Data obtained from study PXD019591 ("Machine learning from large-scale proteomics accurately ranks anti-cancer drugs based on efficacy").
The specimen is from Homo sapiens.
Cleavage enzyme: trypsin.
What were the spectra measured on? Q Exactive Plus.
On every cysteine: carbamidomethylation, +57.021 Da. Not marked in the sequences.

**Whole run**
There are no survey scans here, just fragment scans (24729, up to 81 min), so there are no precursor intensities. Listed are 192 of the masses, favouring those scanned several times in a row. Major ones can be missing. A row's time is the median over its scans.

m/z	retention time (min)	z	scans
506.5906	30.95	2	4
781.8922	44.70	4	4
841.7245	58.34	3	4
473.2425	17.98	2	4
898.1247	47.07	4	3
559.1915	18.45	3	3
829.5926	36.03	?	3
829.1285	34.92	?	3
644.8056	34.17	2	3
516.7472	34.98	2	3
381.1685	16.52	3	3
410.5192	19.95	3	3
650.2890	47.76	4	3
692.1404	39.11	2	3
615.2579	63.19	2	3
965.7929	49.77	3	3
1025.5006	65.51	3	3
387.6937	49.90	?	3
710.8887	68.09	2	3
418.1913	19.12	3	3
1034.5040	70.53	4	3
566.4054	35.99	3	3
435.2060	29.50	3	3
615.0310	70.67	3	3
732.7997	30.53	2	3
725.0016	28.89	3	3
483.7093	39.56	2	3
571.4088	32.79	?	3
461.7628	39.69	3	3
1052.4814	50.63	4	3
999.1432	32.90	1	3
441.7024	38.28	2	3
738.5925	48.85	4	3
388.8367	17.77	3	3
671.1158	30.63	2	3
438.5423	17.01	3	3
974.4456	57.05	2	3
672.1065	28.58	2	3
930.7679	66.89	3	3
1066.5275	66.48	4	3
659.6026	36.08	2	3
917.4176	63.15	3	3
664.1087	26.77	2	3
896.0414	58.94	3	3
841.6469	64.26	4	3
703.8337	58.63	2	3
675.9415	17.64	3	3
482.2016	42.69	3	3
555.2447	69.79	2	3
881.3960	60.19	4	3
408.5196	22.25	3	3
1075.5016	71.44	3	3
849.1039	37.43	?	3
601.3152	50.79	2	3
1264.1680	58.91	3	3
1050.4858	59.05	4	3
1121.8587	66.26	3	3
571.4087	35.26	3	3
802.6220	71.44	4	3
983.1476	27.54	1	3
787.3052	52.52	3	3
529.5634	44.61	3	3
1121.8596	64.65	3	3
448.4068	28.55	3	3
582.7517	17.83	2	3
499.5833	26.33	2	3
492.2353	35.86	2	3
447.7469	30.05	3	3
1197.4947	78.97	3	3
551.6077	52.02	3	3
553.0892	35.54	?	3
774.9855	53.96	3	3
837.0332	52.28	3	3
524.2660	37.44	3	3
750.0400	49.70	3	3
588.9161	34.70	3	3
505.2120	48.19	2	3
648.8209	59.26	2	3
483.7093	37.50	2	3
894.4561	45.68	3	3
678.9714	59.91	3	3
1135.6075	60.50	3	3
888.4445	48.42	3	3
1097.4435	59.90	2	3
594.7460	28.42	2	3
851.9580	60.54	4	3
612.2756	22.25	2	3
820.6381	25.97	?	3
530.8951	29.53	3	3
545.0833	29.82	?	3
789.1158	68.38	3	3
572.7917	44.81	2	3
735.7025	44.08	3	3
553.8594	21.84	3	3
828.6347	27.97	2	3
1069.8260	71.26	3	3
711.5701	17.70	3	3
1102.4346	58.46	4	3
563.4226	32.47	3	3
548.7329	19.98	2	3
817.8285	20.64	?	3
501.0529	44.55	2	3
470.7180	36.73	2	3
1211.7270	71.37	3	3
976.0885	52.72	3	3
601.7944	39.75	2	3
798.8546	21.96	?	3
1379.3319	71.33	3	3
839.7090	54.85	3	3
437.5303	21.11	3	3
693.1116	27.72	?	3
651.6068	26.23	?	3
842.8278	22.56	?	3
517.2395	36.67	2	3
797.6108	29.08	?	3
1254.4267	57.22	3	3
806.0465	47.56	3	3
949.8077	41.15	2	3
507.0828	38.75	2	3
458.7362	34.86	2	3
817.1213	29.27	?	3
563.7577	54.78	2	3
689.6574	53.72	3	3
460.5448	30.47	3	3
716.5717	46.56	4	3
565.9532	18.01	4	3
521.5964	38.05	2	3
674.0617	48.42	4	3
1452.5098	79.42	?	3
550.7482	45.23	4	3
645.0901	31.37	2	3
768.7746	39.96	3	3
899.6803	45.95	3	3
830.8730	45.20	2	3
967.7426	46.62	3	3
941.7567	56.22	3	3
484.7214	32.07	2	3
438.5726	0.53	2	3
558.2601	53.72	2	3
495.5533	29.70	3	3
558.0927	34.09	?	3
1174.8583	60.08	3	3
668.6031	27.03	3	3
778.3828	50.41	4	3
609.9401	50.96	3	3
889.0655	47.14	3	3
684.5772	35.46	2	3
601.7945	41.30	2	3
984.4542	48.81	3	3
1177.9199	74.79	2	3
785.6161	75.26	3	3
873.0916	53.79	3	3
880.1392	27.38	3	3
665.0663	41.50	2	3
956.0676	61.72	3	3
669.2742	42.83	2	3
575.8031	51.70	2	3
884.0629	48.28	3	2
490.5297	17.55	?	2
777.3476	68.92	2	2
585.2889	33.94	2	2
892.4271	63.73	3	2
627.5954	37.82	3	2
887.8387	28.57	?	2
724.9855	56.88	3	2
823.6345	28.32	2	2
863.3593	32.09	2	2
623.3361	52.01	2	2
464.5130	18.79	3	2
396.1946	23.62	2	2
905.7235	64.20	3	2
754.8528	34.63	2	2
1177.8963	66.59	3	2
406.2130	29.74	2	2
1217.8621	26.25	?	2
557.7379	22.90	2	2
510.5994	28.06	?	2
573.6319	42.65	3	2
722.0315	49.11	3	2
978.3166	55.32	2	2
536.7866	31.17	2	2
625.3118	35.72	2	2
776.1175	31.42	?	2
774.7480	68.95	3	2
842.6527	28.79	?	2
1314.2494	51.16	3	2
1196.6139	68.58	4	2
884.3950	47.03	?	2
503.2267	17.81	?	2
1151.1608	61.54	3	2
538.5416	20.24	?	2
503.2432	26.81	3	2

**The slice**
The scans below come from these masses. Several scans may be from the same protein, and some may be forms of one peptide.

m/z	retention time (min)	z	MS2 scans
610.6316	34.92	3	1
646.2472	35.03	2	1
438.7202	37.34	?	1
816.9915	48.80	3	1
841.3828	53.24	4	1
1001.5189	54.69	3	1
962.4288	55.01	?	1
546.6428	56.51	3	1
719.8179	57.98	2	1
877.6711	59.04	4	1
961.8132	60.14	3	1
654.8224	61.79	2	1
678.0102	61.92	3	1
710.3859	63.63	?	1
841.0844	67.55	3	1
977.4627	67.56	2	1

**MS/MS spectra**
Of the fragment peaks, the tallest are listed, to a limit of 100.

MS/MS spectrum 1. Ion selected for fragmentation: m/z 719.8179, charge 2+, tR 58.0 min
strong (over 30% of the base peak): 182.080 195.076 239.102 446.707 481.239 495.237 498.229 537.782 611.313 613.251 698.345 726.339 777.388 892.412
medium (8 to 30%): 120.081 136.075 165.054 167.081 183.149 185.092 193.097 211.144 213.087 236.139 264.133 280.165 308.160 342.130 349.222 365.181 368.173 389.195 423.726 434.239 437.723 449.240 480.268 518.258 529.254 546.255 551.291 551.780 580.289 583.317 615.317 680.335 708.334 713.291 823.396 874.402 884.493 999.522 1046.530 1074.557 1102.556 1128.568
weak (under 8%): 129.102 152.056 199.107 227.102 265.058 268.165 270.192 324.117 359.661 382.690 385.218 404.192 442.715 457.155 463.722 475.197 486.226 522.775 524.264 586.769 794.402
Labelled peaks: 182.080 -> y1 +Y, 239.102 -> y2 +G, 449.240 -> y4 +PL, 713.291 -> y6 +PS[Phospho], 213.087 -> b2 +DP, 342.130 -> b3 +E, 457.155 -> b4 +D, 613.251 -> b5 +R, 726.339 -> b6 +I, 823.396 -> b7 +P, 518.258 -> y5-H3PO4, 615.317 -> y6-H3PO4, 884.493 -> y8-H3PO4, 999.522 -> y9-H3PO4, 1128.568 -> y10-H3PO4, 195.076 -> b2-H2O, 324.117 -> b3-H2O, 708.334 -> b6-H2O, 892.412 -> b8-H3PO4, 446.707 -> b8-H3PO4^2, 495.237 -> b9-H3PO4^2, 1102.556 -> b10-H3PO4, 551.780 -> b10-H3PO4^2, 580.289 -> b11-H3PO4^2, 185.092 -> a2, 698.345 -> a6, 183.149 -> internal IP-CO, 199.107 -> internal PE-CO, 211.144 -> internal IP, 227.102 -> internal PE, 265.058 -> internal PS[Phospho], 268.165 -> internal PLG, 270.192 -> internal RI, 385.218 -> internal DRI, 475.197 -> internal IPS[Phospho]P, 498.229 -> internal PEDR, 611.313 -> internal PEDRI, 136.075 -> Y immonium
Rank 1: DPEDRIPS[Phospho]PLGY (very strong, 99%)
Protein: Ribosomal RNA-processing protein 7 homolog A (RRP7A, Q9Y3A4)

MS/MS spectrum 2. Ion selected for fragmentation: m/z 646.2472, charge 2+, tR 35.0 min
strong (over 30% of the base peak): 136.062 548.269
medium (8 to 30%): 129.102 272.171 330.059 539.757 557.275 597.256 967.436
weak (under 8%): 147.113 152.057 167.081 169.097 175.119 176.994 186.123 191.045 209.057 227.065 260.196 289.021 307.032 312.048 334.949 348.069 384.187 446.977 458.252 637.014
Labelled peaks: 175.119 -> y1 +R, 272.171 -> y2 +P, 458.252 -> y3 +W, 186.123 -> b2 +KG, 169.097 -> b2-NH3, 384.187 -> b4-H3PO4, 597.256 -> p-H3PO4^2
Rank 1: KGES[Phospho]GQS[Phospho]WPR (very strong, 99%)
Protein: Prostaglandin E synthase 3 (PTGES3, Q15185)

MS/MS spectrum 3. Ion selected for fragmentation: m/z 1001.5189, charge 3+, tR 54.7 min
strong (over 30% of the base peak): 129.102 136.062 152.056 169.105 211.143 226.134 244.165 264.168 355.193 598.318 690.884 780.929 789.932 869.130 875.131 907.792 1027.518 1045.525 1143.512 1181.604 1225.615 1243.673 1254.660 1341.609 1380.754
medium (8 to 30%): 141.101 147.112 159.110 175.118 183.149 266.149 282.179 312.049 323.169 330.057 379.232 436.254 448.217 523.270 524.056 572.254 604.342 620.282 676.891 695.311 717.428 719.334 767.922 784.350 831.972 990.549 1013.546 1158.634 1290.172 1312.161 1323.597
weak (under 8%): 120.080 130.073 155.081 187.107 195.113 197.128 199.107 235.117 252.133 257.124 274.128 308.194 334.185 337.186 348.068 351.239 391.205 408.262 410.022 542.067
Labelled peaks: 147.112 -> y1 +K, 244.165 -> y2 +P, 187.107 -> y3^2 +E, 598.318 -> y5 +PQ, 1143.512 -> y10, 572.254 -> y10^2, 1341.609 -> y12 +PT, 907.792 -> y27^3, 211.143 -> b2 +LP, 282.179 -> b3 +A, 379.232 -> b4 +P, 604.342 -> b7 +PGA, 717.428 -> b8 +L, 129.102 -> y1-H2O, 355.193 -> y3-H2O, 1045.525 -> y10-H3PO4, 523.270 -> y10-H3PO4^2, 1323.597 -> y12-H2O, 264.168 -> b3-H2O, 183.149 -> a2, 351.239 -> a4, 252.133 -> internal PPG, 266.149 -> internal PAP, 323.169 -> internal APPG, 334.185 -> internal PVH, 391.205 -> internal GPVH, 436.254 -> internal PPGAL
Rank 1: LPAPPGALSTGPVLGPVHPTPPPSS[Phospho]PQEPK (moderate, 70%); else LPAPPGALSTGPVLGPVHPTPPPS[Phospho]SPQEPK (very weak, 20%)
Too few site-determining ions to place the modification firmly.
Protein: Histone-lysine N-methyltransferase 2D (KMT2D, O14686)

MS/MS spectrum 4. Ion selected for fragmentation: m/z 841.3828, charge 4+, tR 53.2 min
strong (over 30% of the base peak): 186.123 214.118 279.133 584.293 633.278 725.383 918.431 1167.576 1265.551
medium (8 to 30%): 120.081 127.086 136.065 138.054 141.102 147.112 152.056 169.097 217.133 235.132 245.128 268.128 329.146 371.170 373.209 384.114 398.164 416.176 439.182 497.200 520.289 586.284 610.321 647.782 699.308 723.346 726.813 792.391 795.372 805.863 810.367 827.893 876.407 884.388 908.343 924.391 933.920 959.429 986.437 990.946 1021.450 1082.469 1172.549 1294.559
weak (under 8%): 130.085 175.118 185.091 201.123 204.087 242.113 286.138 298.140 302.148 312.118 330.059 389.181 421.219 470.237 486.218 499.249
Labelled peaks: 147.112 -> y1 +K, 373.209 -> y3 +PE, 908.343 -> y8, 1265.551 -> y11 +PFI, 633.278 -> y11^2, 214.118 -> b2 +NV, 329.146 -> b3 +D, 416.176 -> b4 +S, 1172.549 -> b11, 805.863 -> b15^2, 130.085 -> y1-NH3, 499.249 -> y5-H3PO4, 586.284 -> y6-H3PO4, 723.346 -> y7-H3PO4, 810.367 -> y8-H3PO4, 1167.576 -> y11-H3PO4, 584.293 -> y11-H3PO4^2, 312.118 -> b3-NH3, 398.164 -> b4-H2O, 990.946 -> b19-H2O^2, 186.123 -> a2, 141.102 -> internal AP-CO, 169.097 -> internal AP, 201.123 -> internal SL, 217.133 -> internal PF-CO, 245.128 -> internal PF, 302.148 -> internal PFG, 389.181 -> internal PFGS, 439.182 -> internal PPED, 486.218 -> internal PHNH, 120.081 -> F immonium
Rank 1: NVDSLSAPHNHPPEDPFGSVPFISHSGS[Phospho]PEK (strong, 85%)
Protein: BMP-2-inducible protein kinase (BMP2K, Q9NSY1)

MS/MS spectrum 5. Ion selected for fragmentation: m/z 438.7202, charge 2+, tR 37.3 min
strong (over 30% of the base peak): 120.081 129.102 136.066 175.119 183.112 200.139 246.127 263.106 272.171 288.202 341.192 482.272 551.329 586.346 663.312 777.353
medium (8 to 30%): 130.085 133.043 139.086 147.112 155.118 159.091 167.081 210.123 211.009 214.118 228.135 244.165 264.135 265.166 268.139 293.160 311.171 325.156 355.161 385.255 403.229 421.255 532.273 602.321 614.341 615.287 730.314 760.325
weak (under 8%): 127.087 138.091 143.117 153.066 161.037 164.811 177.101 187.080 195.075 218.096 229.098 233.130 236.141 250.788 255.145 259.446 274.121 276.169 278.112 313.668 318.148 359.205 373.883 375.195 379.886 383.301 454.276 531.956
Labelled peaks: 175.119 -> y1 +R, 288.202 -> y2 +L, 214.118 -> b2 +VN, 311.171 -> b3 +P, 293.160 -> b3-H2O
Rank 1: VNPPT[Phospho]LR (very strong, 98%)
Protein: Inverted formin-2 (INF2, Q27J81)

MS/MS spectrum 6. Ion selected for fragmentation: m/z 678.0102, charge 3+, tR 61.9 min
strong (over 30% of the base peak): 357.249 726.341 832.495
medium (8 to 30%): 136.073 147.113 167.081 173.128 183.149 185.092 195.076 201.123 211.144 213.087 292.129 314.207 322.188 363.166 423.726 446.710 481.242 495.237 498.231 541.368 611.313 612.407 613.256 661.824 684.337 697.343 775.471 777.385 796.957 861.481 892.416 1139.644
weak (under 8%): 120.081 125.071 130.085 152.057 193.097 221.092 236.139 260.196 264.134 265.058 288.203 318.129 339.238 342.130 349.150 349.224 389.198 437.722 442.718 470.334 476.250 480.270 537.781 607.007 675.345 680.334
Against scan 1, this peptide measures about 593.39 Da heavier. The peaks in common include scan 1's b2, b3, b5 and b6. Shifted by that mass: that scan's y1 to 775.471 (y7 here), y2 to 832.495 (y8 here).
Labelled peaks: 147.113 -> y1 +K, 260.196 -> y2 +I, 357.249 -> y3 +P, 470.334 -> y4 +I, 541.368 -> y5 +A, 612.407 -> y6 +A, 775.471 -> y7 +Y, 832.495 -> y8 +G, 213.087 -> b2 +DP, 342.130 -> b3 +E, 613.256 -> b5 +DR, 726.341 -> b6 +I, 130.085 -> y1-NH3, 339.238 -> y3-H2O, 796.957 -> y15-H3PO4^2, 861.481 -> y16-H3PO4^2, 195.076 -> b2-H2O, 892.416 -> b8-H3PO4, 446.710 -> b8-H3PO4^2, 495.237 -> b9-H3PO4^2, 661.824 -> b12-H3PO4^2, 697.343 -> b13-H3PO4^2, 185.092 -> a2, 183.149 -> internal IP-CO, 193.097 -> internal GY-CO, 211.144 -> internal IP, 221.092 -> internal GY, 265.058 -> internal PS[Phospho], 292.129 -> internal GYA, 363.166 -> internal GYAA, 498.231 -> internal PEDR, 611.313 -> internal PEDRI
Rank 1: DPEDRIPS[Phospho]PLGYAAIPIK (very strong, 99%)
Protein: Ribosomal RNA-processing protein 7 homolog A (RRP7A, Q9Y3A4)

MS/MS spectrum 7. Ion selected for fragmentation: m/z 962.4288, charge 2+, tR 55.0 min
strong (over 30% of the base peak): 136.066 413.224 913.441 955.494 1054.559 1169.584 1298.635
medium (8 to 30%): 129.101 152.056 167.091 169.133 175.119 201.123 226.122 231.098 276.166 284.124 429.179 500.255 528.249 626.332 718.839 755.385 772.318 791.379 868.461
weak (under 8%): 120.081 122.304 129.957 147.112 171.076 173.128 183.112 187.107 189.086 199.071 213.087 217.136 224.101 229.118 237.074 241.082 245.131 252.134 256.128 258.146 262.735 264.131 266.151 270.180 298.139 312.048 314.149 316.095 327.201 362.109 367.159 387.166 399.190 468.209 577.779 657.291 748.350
Labelled peaks: 175.119 -> y1 +R, 276.166 -> y2 +T, 413.224 -> y3 +H, 626.332 -> y5 +NV, 868.461 -> y7 +LE, 955.494 -> y8 +S, 1054.559 -> y9 +V, 1169.584 -> y10 +D, 1298.635 -> y11 +E, 245.131 -> b2 +LM, 748.350 -> y13-NH3^2, 791.379 -> y14-H3PO4^2, 314.149 -> b3-H3PO4, 429.179 -> b4-H3PO4, 528.249 -> b5-H3PO4, 657.291 -> b6-H3PO4, 772.318 -> b7-H3PO4, 217.136 -> a2, 913.441 -> p-H3PO4^2, 173.128 -> internal SL-CO, 183.112 -> internal SL-H2O, 187.107 -> internal VS, 201.123 -> internal SL, 229.118 -> internal VE
Rank 1: LMS[Phospho]DVEDVSLENVHTR (very strong, 99%)
Protein: Bromodomain and WD repeat-containing protein 1 (BRWD1, Q9NSI6)

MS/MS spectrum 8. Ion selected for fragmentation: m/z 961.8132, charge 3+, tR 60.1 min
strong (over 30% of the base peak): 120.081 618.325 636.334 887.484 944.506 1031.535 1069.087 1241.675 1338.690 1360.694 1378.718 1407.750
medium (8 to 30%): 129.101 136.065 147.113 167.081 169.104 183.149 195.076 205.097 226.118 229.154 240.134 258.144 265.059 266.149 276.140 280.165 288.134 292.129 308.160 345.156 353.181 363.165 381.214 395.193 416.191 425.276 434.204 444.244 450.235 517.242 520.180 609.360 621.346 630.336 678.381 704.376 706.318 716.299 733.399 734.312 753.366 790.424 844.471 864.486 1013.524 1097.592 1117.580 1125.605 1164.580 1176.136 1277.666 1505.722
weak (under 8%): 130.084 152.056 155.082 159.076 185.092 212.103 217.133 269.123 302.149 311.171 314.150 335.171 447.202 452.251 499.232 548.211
Labelled peaks: 147.113 -> y1 +K, 790.424 -> y8, 887.484 -> y9 +P, 444.244 -> y9^2, 944.506 -> y10 +G, 1031.535 -> y11 +S, 1241.675 -> y13 +PL, 621.346 -> y13^2, 1505.722 -> y15 +PS[Phospho], 753.366 -> y15^2, 159.076 -> b2 +AS, 363.165 -> b4 +FG, 434.204 -> b5 +A, 1164.580 -> b13, 1277.666 -> b14 +L, 1378.718 -> b15 +T, 129.101 -> y1-H2O, 130.084 -> y1-NH3, 258.144 -> y2-H2O, 1013.524 -> y11-H2O, 1407.750 -> y15-H3PO4, 704.376 -> y15-H3PO4^2, 1069.087 -> y22-H3PO4^2, 1097.592 -> y23-H3PO4^2, 288.134 -> b3-H2O, 345.156 -> b4-H2O, 416.191 -> b5-H2O, 517.242 -> b6-H2O, 630.336 -> b14-H2O^2, 1360.694 -> b15-H2O, 335.171 -> a4, 155.082 -> internal GP, 205.097 -> internal FG, 212.103 -> internal GGP, 265.059 -> internal PS[Phospho], 266.149 -> internal PPA, 269.123 -> internal GPGG, 292.129 -> internal SFG, 425.276 -> internal LLTP, 452.251 -> internal PLSGP, 120.081 -> F immonium
Rank 1: ASFGATGGPPAHLLTPS[Phospho]PLSGPGGSSLLEK (very strong, 99%)
Protein: Histone-lysine N-methyltransferase 2D (KMT2D, O14686)

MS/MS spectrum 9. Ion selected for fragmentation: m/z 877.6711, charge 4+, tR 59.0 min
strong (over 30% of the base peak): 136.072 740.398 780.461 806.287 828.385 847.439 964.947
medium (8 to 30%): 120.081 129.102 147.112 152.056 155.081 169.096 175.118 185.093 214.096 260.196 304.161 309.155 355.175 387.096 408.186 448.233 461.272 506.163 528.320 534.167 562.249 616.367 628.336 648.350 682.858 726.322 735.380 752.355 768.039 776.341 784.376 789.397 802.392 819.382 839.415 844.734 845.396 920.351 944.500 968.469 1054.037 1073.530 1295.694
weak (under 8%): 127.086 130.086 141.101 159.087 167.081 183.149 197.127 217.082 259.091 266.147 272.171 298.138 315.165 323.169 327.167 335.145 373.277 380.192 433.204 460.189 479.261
Labelled peaks: 147.112 -> y1 +K, 260.196 -> y2 +L, 616.367 -> y6, 1295.694 -> y13, 648.350 -> y13^2, 768.039 -> y22^3, 802.392 -> b8, 129.102 -> y1-H2O, 130.086 -> y1-NH3, 682.858 -> y14-H3PO4^2, 1054.037 -> y21-H3PO4^2, 185.093 -> b3-H2O^2, 784.376 -> b8-H2O, 968.469 -> b10-H2O, 309.155 -> internal PPN, 479.261 -> internal PPNLG, 120.081 -> F immonium
Rank 1: KEELGASSPSYGPPNLGFVDS[Phospho]PSSGTHLGGLELK (strong, 85%)
Protein: Histone-lysine N-methyltransferase 2D (KMT2D, O14686)

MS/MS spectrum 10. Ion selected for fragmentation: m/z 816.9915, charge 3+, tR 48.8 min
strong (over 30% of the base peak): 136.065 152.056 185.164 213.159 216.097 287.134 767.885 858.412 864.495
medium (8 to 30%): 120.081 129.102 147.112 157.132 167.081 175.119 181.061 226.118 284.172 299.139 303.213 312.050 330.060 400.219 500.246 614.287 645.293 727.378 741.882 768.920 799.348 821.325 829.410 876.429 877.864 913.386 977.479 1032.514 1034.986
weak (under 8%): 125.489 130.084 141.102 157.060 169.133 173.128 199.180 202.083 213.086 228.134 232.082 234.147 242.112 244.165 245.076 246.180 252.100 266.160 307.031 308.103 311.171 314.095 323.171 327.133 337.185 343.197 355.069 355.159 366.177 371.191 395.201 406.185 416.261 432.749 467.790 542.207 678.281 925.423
Labelled peaks: 147.112 -> y1 +K, 284.172 -> y2 +H, 500.246 -> y4 +SE, 614.287 -> y5 +N, 727.378 -> y6 +L, 858.412 -> y7 +M, 213.159 -> b2 +VL, 129.102 -> y1-H2O, 130.084 -> y1-NH3, 266.160 -> y2-H2O, 395.201 -> y3-H2O, 242.112 -> y4-NH3^2, 185.164 -> a2, 287.134 -> internal SQA, 400.219 -> internal LSQA
Rank 1: VLSQALNGDS[Phospho]DS[Phospho]EDMLNSEHK (weak, 40%); else VLS[Phospho]QALNGDSDS[Phospho]EDMLNSEHK (very weak, 30%); else VLS[Phospho]QALNGDS[Phospho]DSEDMLNSEHK (very weak, 20%)
Too few site-determining ions to place the modification firmly.
Protein: Bromodomain and WD repeat-containing protein 1 (BRWD1, Q9NSI6)

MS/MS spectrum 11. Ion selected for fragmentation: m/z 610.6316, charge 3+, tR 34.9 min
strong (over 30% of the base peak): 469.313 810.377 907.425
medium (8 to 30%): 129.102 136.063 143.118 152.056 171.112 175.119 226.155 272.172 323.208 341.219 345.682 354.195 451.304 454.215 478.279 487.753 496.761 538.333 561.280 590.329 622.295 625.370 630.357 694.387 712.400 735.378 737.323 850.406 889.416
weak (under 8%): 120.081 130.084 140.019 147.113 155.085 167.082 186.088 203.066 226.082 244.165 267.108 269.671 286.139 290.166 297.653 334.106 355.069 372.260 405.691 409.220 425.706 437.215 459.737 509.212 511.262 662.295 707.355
Labelled peaks: 147.113 -> y1 +K, 372.260 -> y3 +PK, 469.313 -> y4 +P, 810.377 -> y7 +SSS[Phospho], 405.691 -> y7^2, 171.112 -> b2 +LG, 437.215 -> b4 +EH, 622.295 -> b6 +GQ, 735.378 -> b7 +L, 850.406 -> b8 +D, 425.706 -> b8^2, 907.425 -> b9 +G, 454.215 -> b9^2, 129.102 -> y1-H2O, 130.084 -> y1-NH3, 451.304 -> y4-H2O, 538.333 -> y5-H3PO4, 269.671 -> y5-H3PO4^2, 625.370 -> y6-H3PO4, 712.400 -> y7-H3PO4, 889.416 -> b9-H2O, 143.118 -> a2, 409.220 -> a4, 186.088 -> internal GQ, 226.155 -> internal PK, 267.108 -> internal EH, 286.139 -> internal LDG, 323.208 -> internal PPK
Rank 1: LGEHGQLDGLSSS[Phospho]PPKK (very strong, 99%)
Protein: UBX domain-containing protein 7 (UBXN7, O94888)

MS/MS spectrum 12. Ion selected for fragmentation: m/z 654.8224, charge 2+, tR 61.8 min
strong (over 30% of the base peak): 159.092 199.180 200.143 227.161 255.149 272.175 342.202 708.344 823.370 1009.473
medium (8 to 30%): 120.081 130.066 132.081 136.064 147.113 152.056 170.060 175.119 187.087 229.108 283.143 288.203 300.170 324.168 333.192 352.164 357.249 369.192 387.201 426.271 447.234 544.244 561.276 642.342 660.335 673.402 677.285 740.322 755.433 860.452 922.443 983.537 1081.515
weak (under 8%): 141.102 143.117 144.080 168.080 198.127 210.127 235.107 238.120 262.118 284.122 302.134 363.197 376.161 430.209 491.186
Labelled peaks: 147.113 -> y1 +K, 333.192 -> y2 +W, 447.234 -> y3 +N, 561.276 -> y4 +N, 708.344 -> y5 +F, 823.370 -> y6 +D, 922.443 -> y7 +V, 1009.473 -> y8 +S, 300.170 -> b2 +WL, 387.201 -> b3 +S, 430.209 -> y3-NH3, 544.244 -> y4-NH3, 369.192 -> b3-H2O, 272.175 -> a2, 262.118 -> internal FN, 284.122 -> internal SVD-H2O, 302.134 -> internal SVD, 376.161 -> internal FNN, 491.186 -> internal DFNN, 120.081 -> F immonium, 159.092 -> W immonium
Rank 1: WLSVDFNNWK (very strong, 99%)
Protein: Prostaglandin E synthase 3 (PTGES3, Q15185)

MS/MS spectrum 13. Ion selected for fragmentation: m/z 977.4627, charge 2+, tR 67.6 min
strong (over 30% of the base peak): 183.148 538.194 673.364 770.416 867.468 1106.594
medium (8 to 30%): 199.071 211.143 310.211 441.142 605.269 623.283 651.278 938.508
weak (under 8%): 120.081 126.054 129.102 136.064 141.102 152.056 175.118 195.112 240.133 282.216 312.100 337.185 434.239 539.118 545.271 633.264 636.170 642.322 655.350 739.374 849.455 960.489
Labelled peaks: 673.364 -> y6, 770.416 -> y7 +P, 867.468 -> y8 +P, 938.508 -> y9 +A, 1106.594 -> y11 +PA, 539.118 -> b4, 636.170 -> b5 +P, 129.102 -> y1-H2O, 312.100 -> b3-H3PO4, 441.142 -> b4-H3PO4, 538.194 -> b5-H3PO4, 651.278 -> b6-H3PO4, 183.148 -> internal PI-CO, 195.112 -> internal PP, 211.143 -> internal PI, 240.133 -> internal PAA, 310.211 -> internal PIV, 337.185 -> internal PAAP, 434.239 -> internal PAAPP, 120.081 -> F immonium
Rank 1: [Gln->pyro-Glu]-QMS[Phospho]EPIVPAAPPPPQGFK (very strong, 99%)
Protein: ETS translocation variant 5 (ETV5, P41161)

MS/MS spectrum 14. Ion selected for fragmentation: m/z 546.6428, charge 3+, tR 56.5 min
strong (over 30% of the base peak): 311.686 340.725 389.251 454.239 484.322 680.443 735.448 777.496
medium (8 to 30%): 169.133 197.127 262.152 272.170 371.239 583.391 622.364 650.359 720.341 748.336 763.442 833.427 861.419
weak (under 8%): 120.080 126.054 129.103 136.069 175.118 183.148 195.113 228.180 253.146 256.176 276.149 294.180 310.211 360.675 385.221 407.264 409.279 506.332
Labelled peaks: 175.118 -> y1 +R, 272.170 -> y2 +P, 371.239 -> y3 +V, 484.322 -> y4 +L, 583.391 -> y5 +V, 680.443 -> y6 +P, 340.725 -> y6^2, 777.496 -> y7 +P, 389.251 -> y7^2, 256.176 -> b2 +RV, 385.221 -> b3 +E, 748.336 -> b6 +S[Phospho]PV, 861.419 -> b7 +L, 120.080 -> b2-NH3^2, 454.239 -> b4-H3PO4, 276.149 -> b5-H3PO4^2, 650.359 -> b6-H3PO4, 763.442 -> b7-H3PO4, 228.180 -> a2, 720.341 -> a6, 833.427 -> a7, 169.133 -> internal PV-CO, 195.113 -> internal PP, 197.127 -> internal PV, 294.180 -> internal PPV, 310.211 -> internal PVL, 407.264 -> internal PVLP, 409.279 -> internal PVLV, 506.332 -> internal PPVLV
Rank 1: RVES[Phospho]PVLPPVLVPR (very strong, 99%)
Protein: Mothers against decapentaplegic homolog 5 (SMAD5, Q99717) (or a close relative)

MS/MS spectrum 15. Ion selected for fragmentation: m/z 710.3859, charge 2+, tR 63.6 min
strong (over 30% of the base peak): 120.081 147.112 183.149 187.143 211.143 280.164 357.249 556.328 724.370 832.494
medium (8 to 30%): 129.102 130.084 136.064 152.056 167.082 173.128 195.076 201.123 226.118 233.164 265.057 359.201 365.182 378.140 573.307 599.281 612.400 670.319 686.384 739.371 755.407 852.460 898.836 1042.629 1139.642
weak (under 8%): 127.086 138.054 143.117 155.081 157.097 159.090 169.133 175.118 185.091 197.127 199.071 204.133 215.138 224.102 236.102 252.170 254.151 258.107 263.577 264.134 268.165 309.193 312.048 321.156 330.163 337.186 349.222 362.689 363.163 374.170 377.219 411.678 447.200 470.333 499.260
Compared with scan 6, this peptide measures about 612.25 Da lighter. Recurring here: scan 6's y1, y3, y4, y6 and y8.
Labelled peaks: 147.112 -> y1 +K, 357.249 -> y3 +PI, 470.333 -> y4 +I, 612.400 -> y6 +AA, 832.494 -> y8 +GY, 1042.629 -> y10 +PL, 211.143 -> b2 +IP, 378.140 -> b3 +S[Phospho], 129.102 -> y1-H2O, 130.084 -> y1-NH3, 556.328 -> y11-H3PO4^2, 280.164 -> b3-H3PO4, 377.219 -> b4-H3PO4, 852.460 -> b9-H3PO4, 183.149 -> a2, 265.057 -> internal PS[Phospho], 268.165 -> internal PLG, 363.163 -> internal GYAA
Rank 1: IPS[Phospho]PLGYAAIPIK (very strong, 99%)
Protein: Ribosomal RNA-processing protein 7 homolog A (RRP7A, Q9Y3A4)

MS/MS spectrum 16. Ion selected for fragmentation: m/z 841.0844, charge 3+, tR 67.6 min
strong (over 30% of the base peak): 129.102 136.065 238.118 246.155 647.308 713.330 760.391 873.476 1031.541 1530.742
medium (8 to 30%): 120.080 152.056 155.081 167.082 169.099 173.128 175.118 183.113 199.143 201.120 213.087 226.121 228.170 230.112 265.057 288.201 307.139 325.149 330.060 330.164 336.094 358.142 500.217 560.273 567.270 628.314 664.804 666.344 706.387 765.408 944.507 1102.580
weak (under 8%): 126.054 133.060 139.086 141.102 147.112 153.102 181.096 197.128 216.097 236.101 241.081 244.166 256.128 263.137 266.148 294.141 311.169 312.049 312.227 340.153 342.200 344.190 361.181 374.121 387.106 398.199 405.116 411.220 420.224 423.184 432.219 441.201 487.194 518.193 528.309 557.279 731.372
Labelled peaks: 175.118 -> y1 +R, 246.155 -> y2 +A, 361.181 -> y3 +D, 181.096 -> y3^2, 432.219 -> y4 +A, 560.273 -> y5 +Q, 647.308 -> y6 +S, 760.391 -> y7 +L, 873.476 -> y8 +I, 944.507 -> y9 +A, 1031.541 -> y10 +S, 1102.580 -> y11 +A, 1530.742 -> y15, 265.057 -> b2 +S[Phospho]P, 336.094 -> b3 +A, 167.082 -> b2-H3PO4, 238.118 -> b3-H3PO4, 325.149 -> b4-H3PO4, 405.116 -> b4-H2O, 518.193 -> b5-H2O, 567.270 -> b6-H3PO4, 666.344 -> b7-H3PO4, 765.408 -> b8-H3PO4, 199.143 -> internal VV, 216.097 -> internal SQ, 228.170 -> internal VK, 230.112 -> internal AAS, 256.128 -> internal PAS, 330.164 -> internal SIE, 342.200 -> internal IEV, 358.142 -> internal PME, 500.217 -> internal PMEAA
Rank 1: S[Phospho]PASIEVVKPMEAASAILSQADAR (very strong, 99%)
Protein: Guanine nucleotide-binding protein-like 3 (GNL3, Q9BVP2)

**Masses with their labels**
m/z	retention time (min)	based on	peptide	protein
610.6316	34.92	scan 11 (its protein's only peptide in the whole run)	LGEHGQLDGLSSS[Phospho]PPKK	UBXN7 (rests on one peptide)
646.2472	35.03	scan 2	KGES[Phospho]GQS[Phospho]WPR	PTGES3
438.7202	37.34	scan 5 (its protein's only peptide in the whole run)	VNPPT[Phospho]LR	INF2 (rests on one peptide)
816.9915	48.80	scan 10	VLSQALNGDS[Phospho]DS[Phospho]EDMLNSEHK (site uncertain)	BRWD1
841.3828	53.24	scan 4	NVDSLSAPHNHPPEDPFGSVPFISHSGS[Phospho]PEK	BMP2K
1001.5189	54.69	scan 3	LPAPPGALSTGPVLGPVHPTPPPSS[Phospho]PQEPK (site uncertain)	KMT2D
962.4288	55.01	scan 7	LMS[Phospho]DVEDVSLENVHTR	BRWD1
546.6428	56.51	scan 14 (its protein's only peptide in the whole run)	RVES[Phospho]PVLPPVLVPR	SMAD5 (or a close relative) (rests on one peptide)
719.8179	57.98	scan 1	DPEDRIPS[Phospho]PLGY	RRP7A
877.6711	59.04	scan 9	KEELGASSPSYGPPNLGFVDS[Phospho]PSSGTHLGGLELK	KMT2D
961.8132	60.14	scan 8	ASFGATGGPPAHLLTPS[Phospho]PLSGPGGSSLLEK	KMT2D
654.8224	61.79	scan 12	WLSVDFNNWK	PTGES3
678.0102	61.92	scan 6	DPEDRIPS[Phospho]PLGYAAIPIK	RRP7A
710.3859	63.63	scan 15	IPS[Phospho]PLGYAAIPIK	RRP7A
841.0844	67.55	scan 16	S[Phospho]PASIEVVKPMEAASAILSQADAR	GNL3
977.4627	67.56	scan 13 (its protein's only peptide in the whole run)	[Gln->pyro-Glu]-QMS[Phospho]EPIVPAAPPPPQGFK	ETV5 (rests on one peptide)

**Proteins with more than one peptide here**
- Scans 1, 6 and 15: 3 peptides of Ribosomal RNA-processing protein 7 homolog A (RRP7A, Q9Y3A4). These scans cover residues 12-29 of its 280 residues.
- Scans 2 and 12: 2 peptides of Prostaglandin E synthase 3 (PTGES3, Q15185). These scans cover residues 79-88 and 98-107 of its 160 residues.
- Scans 3, 8 and 9: 3 peptides of Histone-lysine N-methyltransferase 2D (KMT2D, O14686). These scans cover residues 2289-2322, 3183-3212 and 4289-4318 of its 5537 residues.
- Scans 7 and 10: 2 peptides of Bromodomain and WD repeat-containing protein 1 (BRWD1, Q9NSI6). These scans cover residues 1941-1956 and 2009-2029 of its 2320 residues.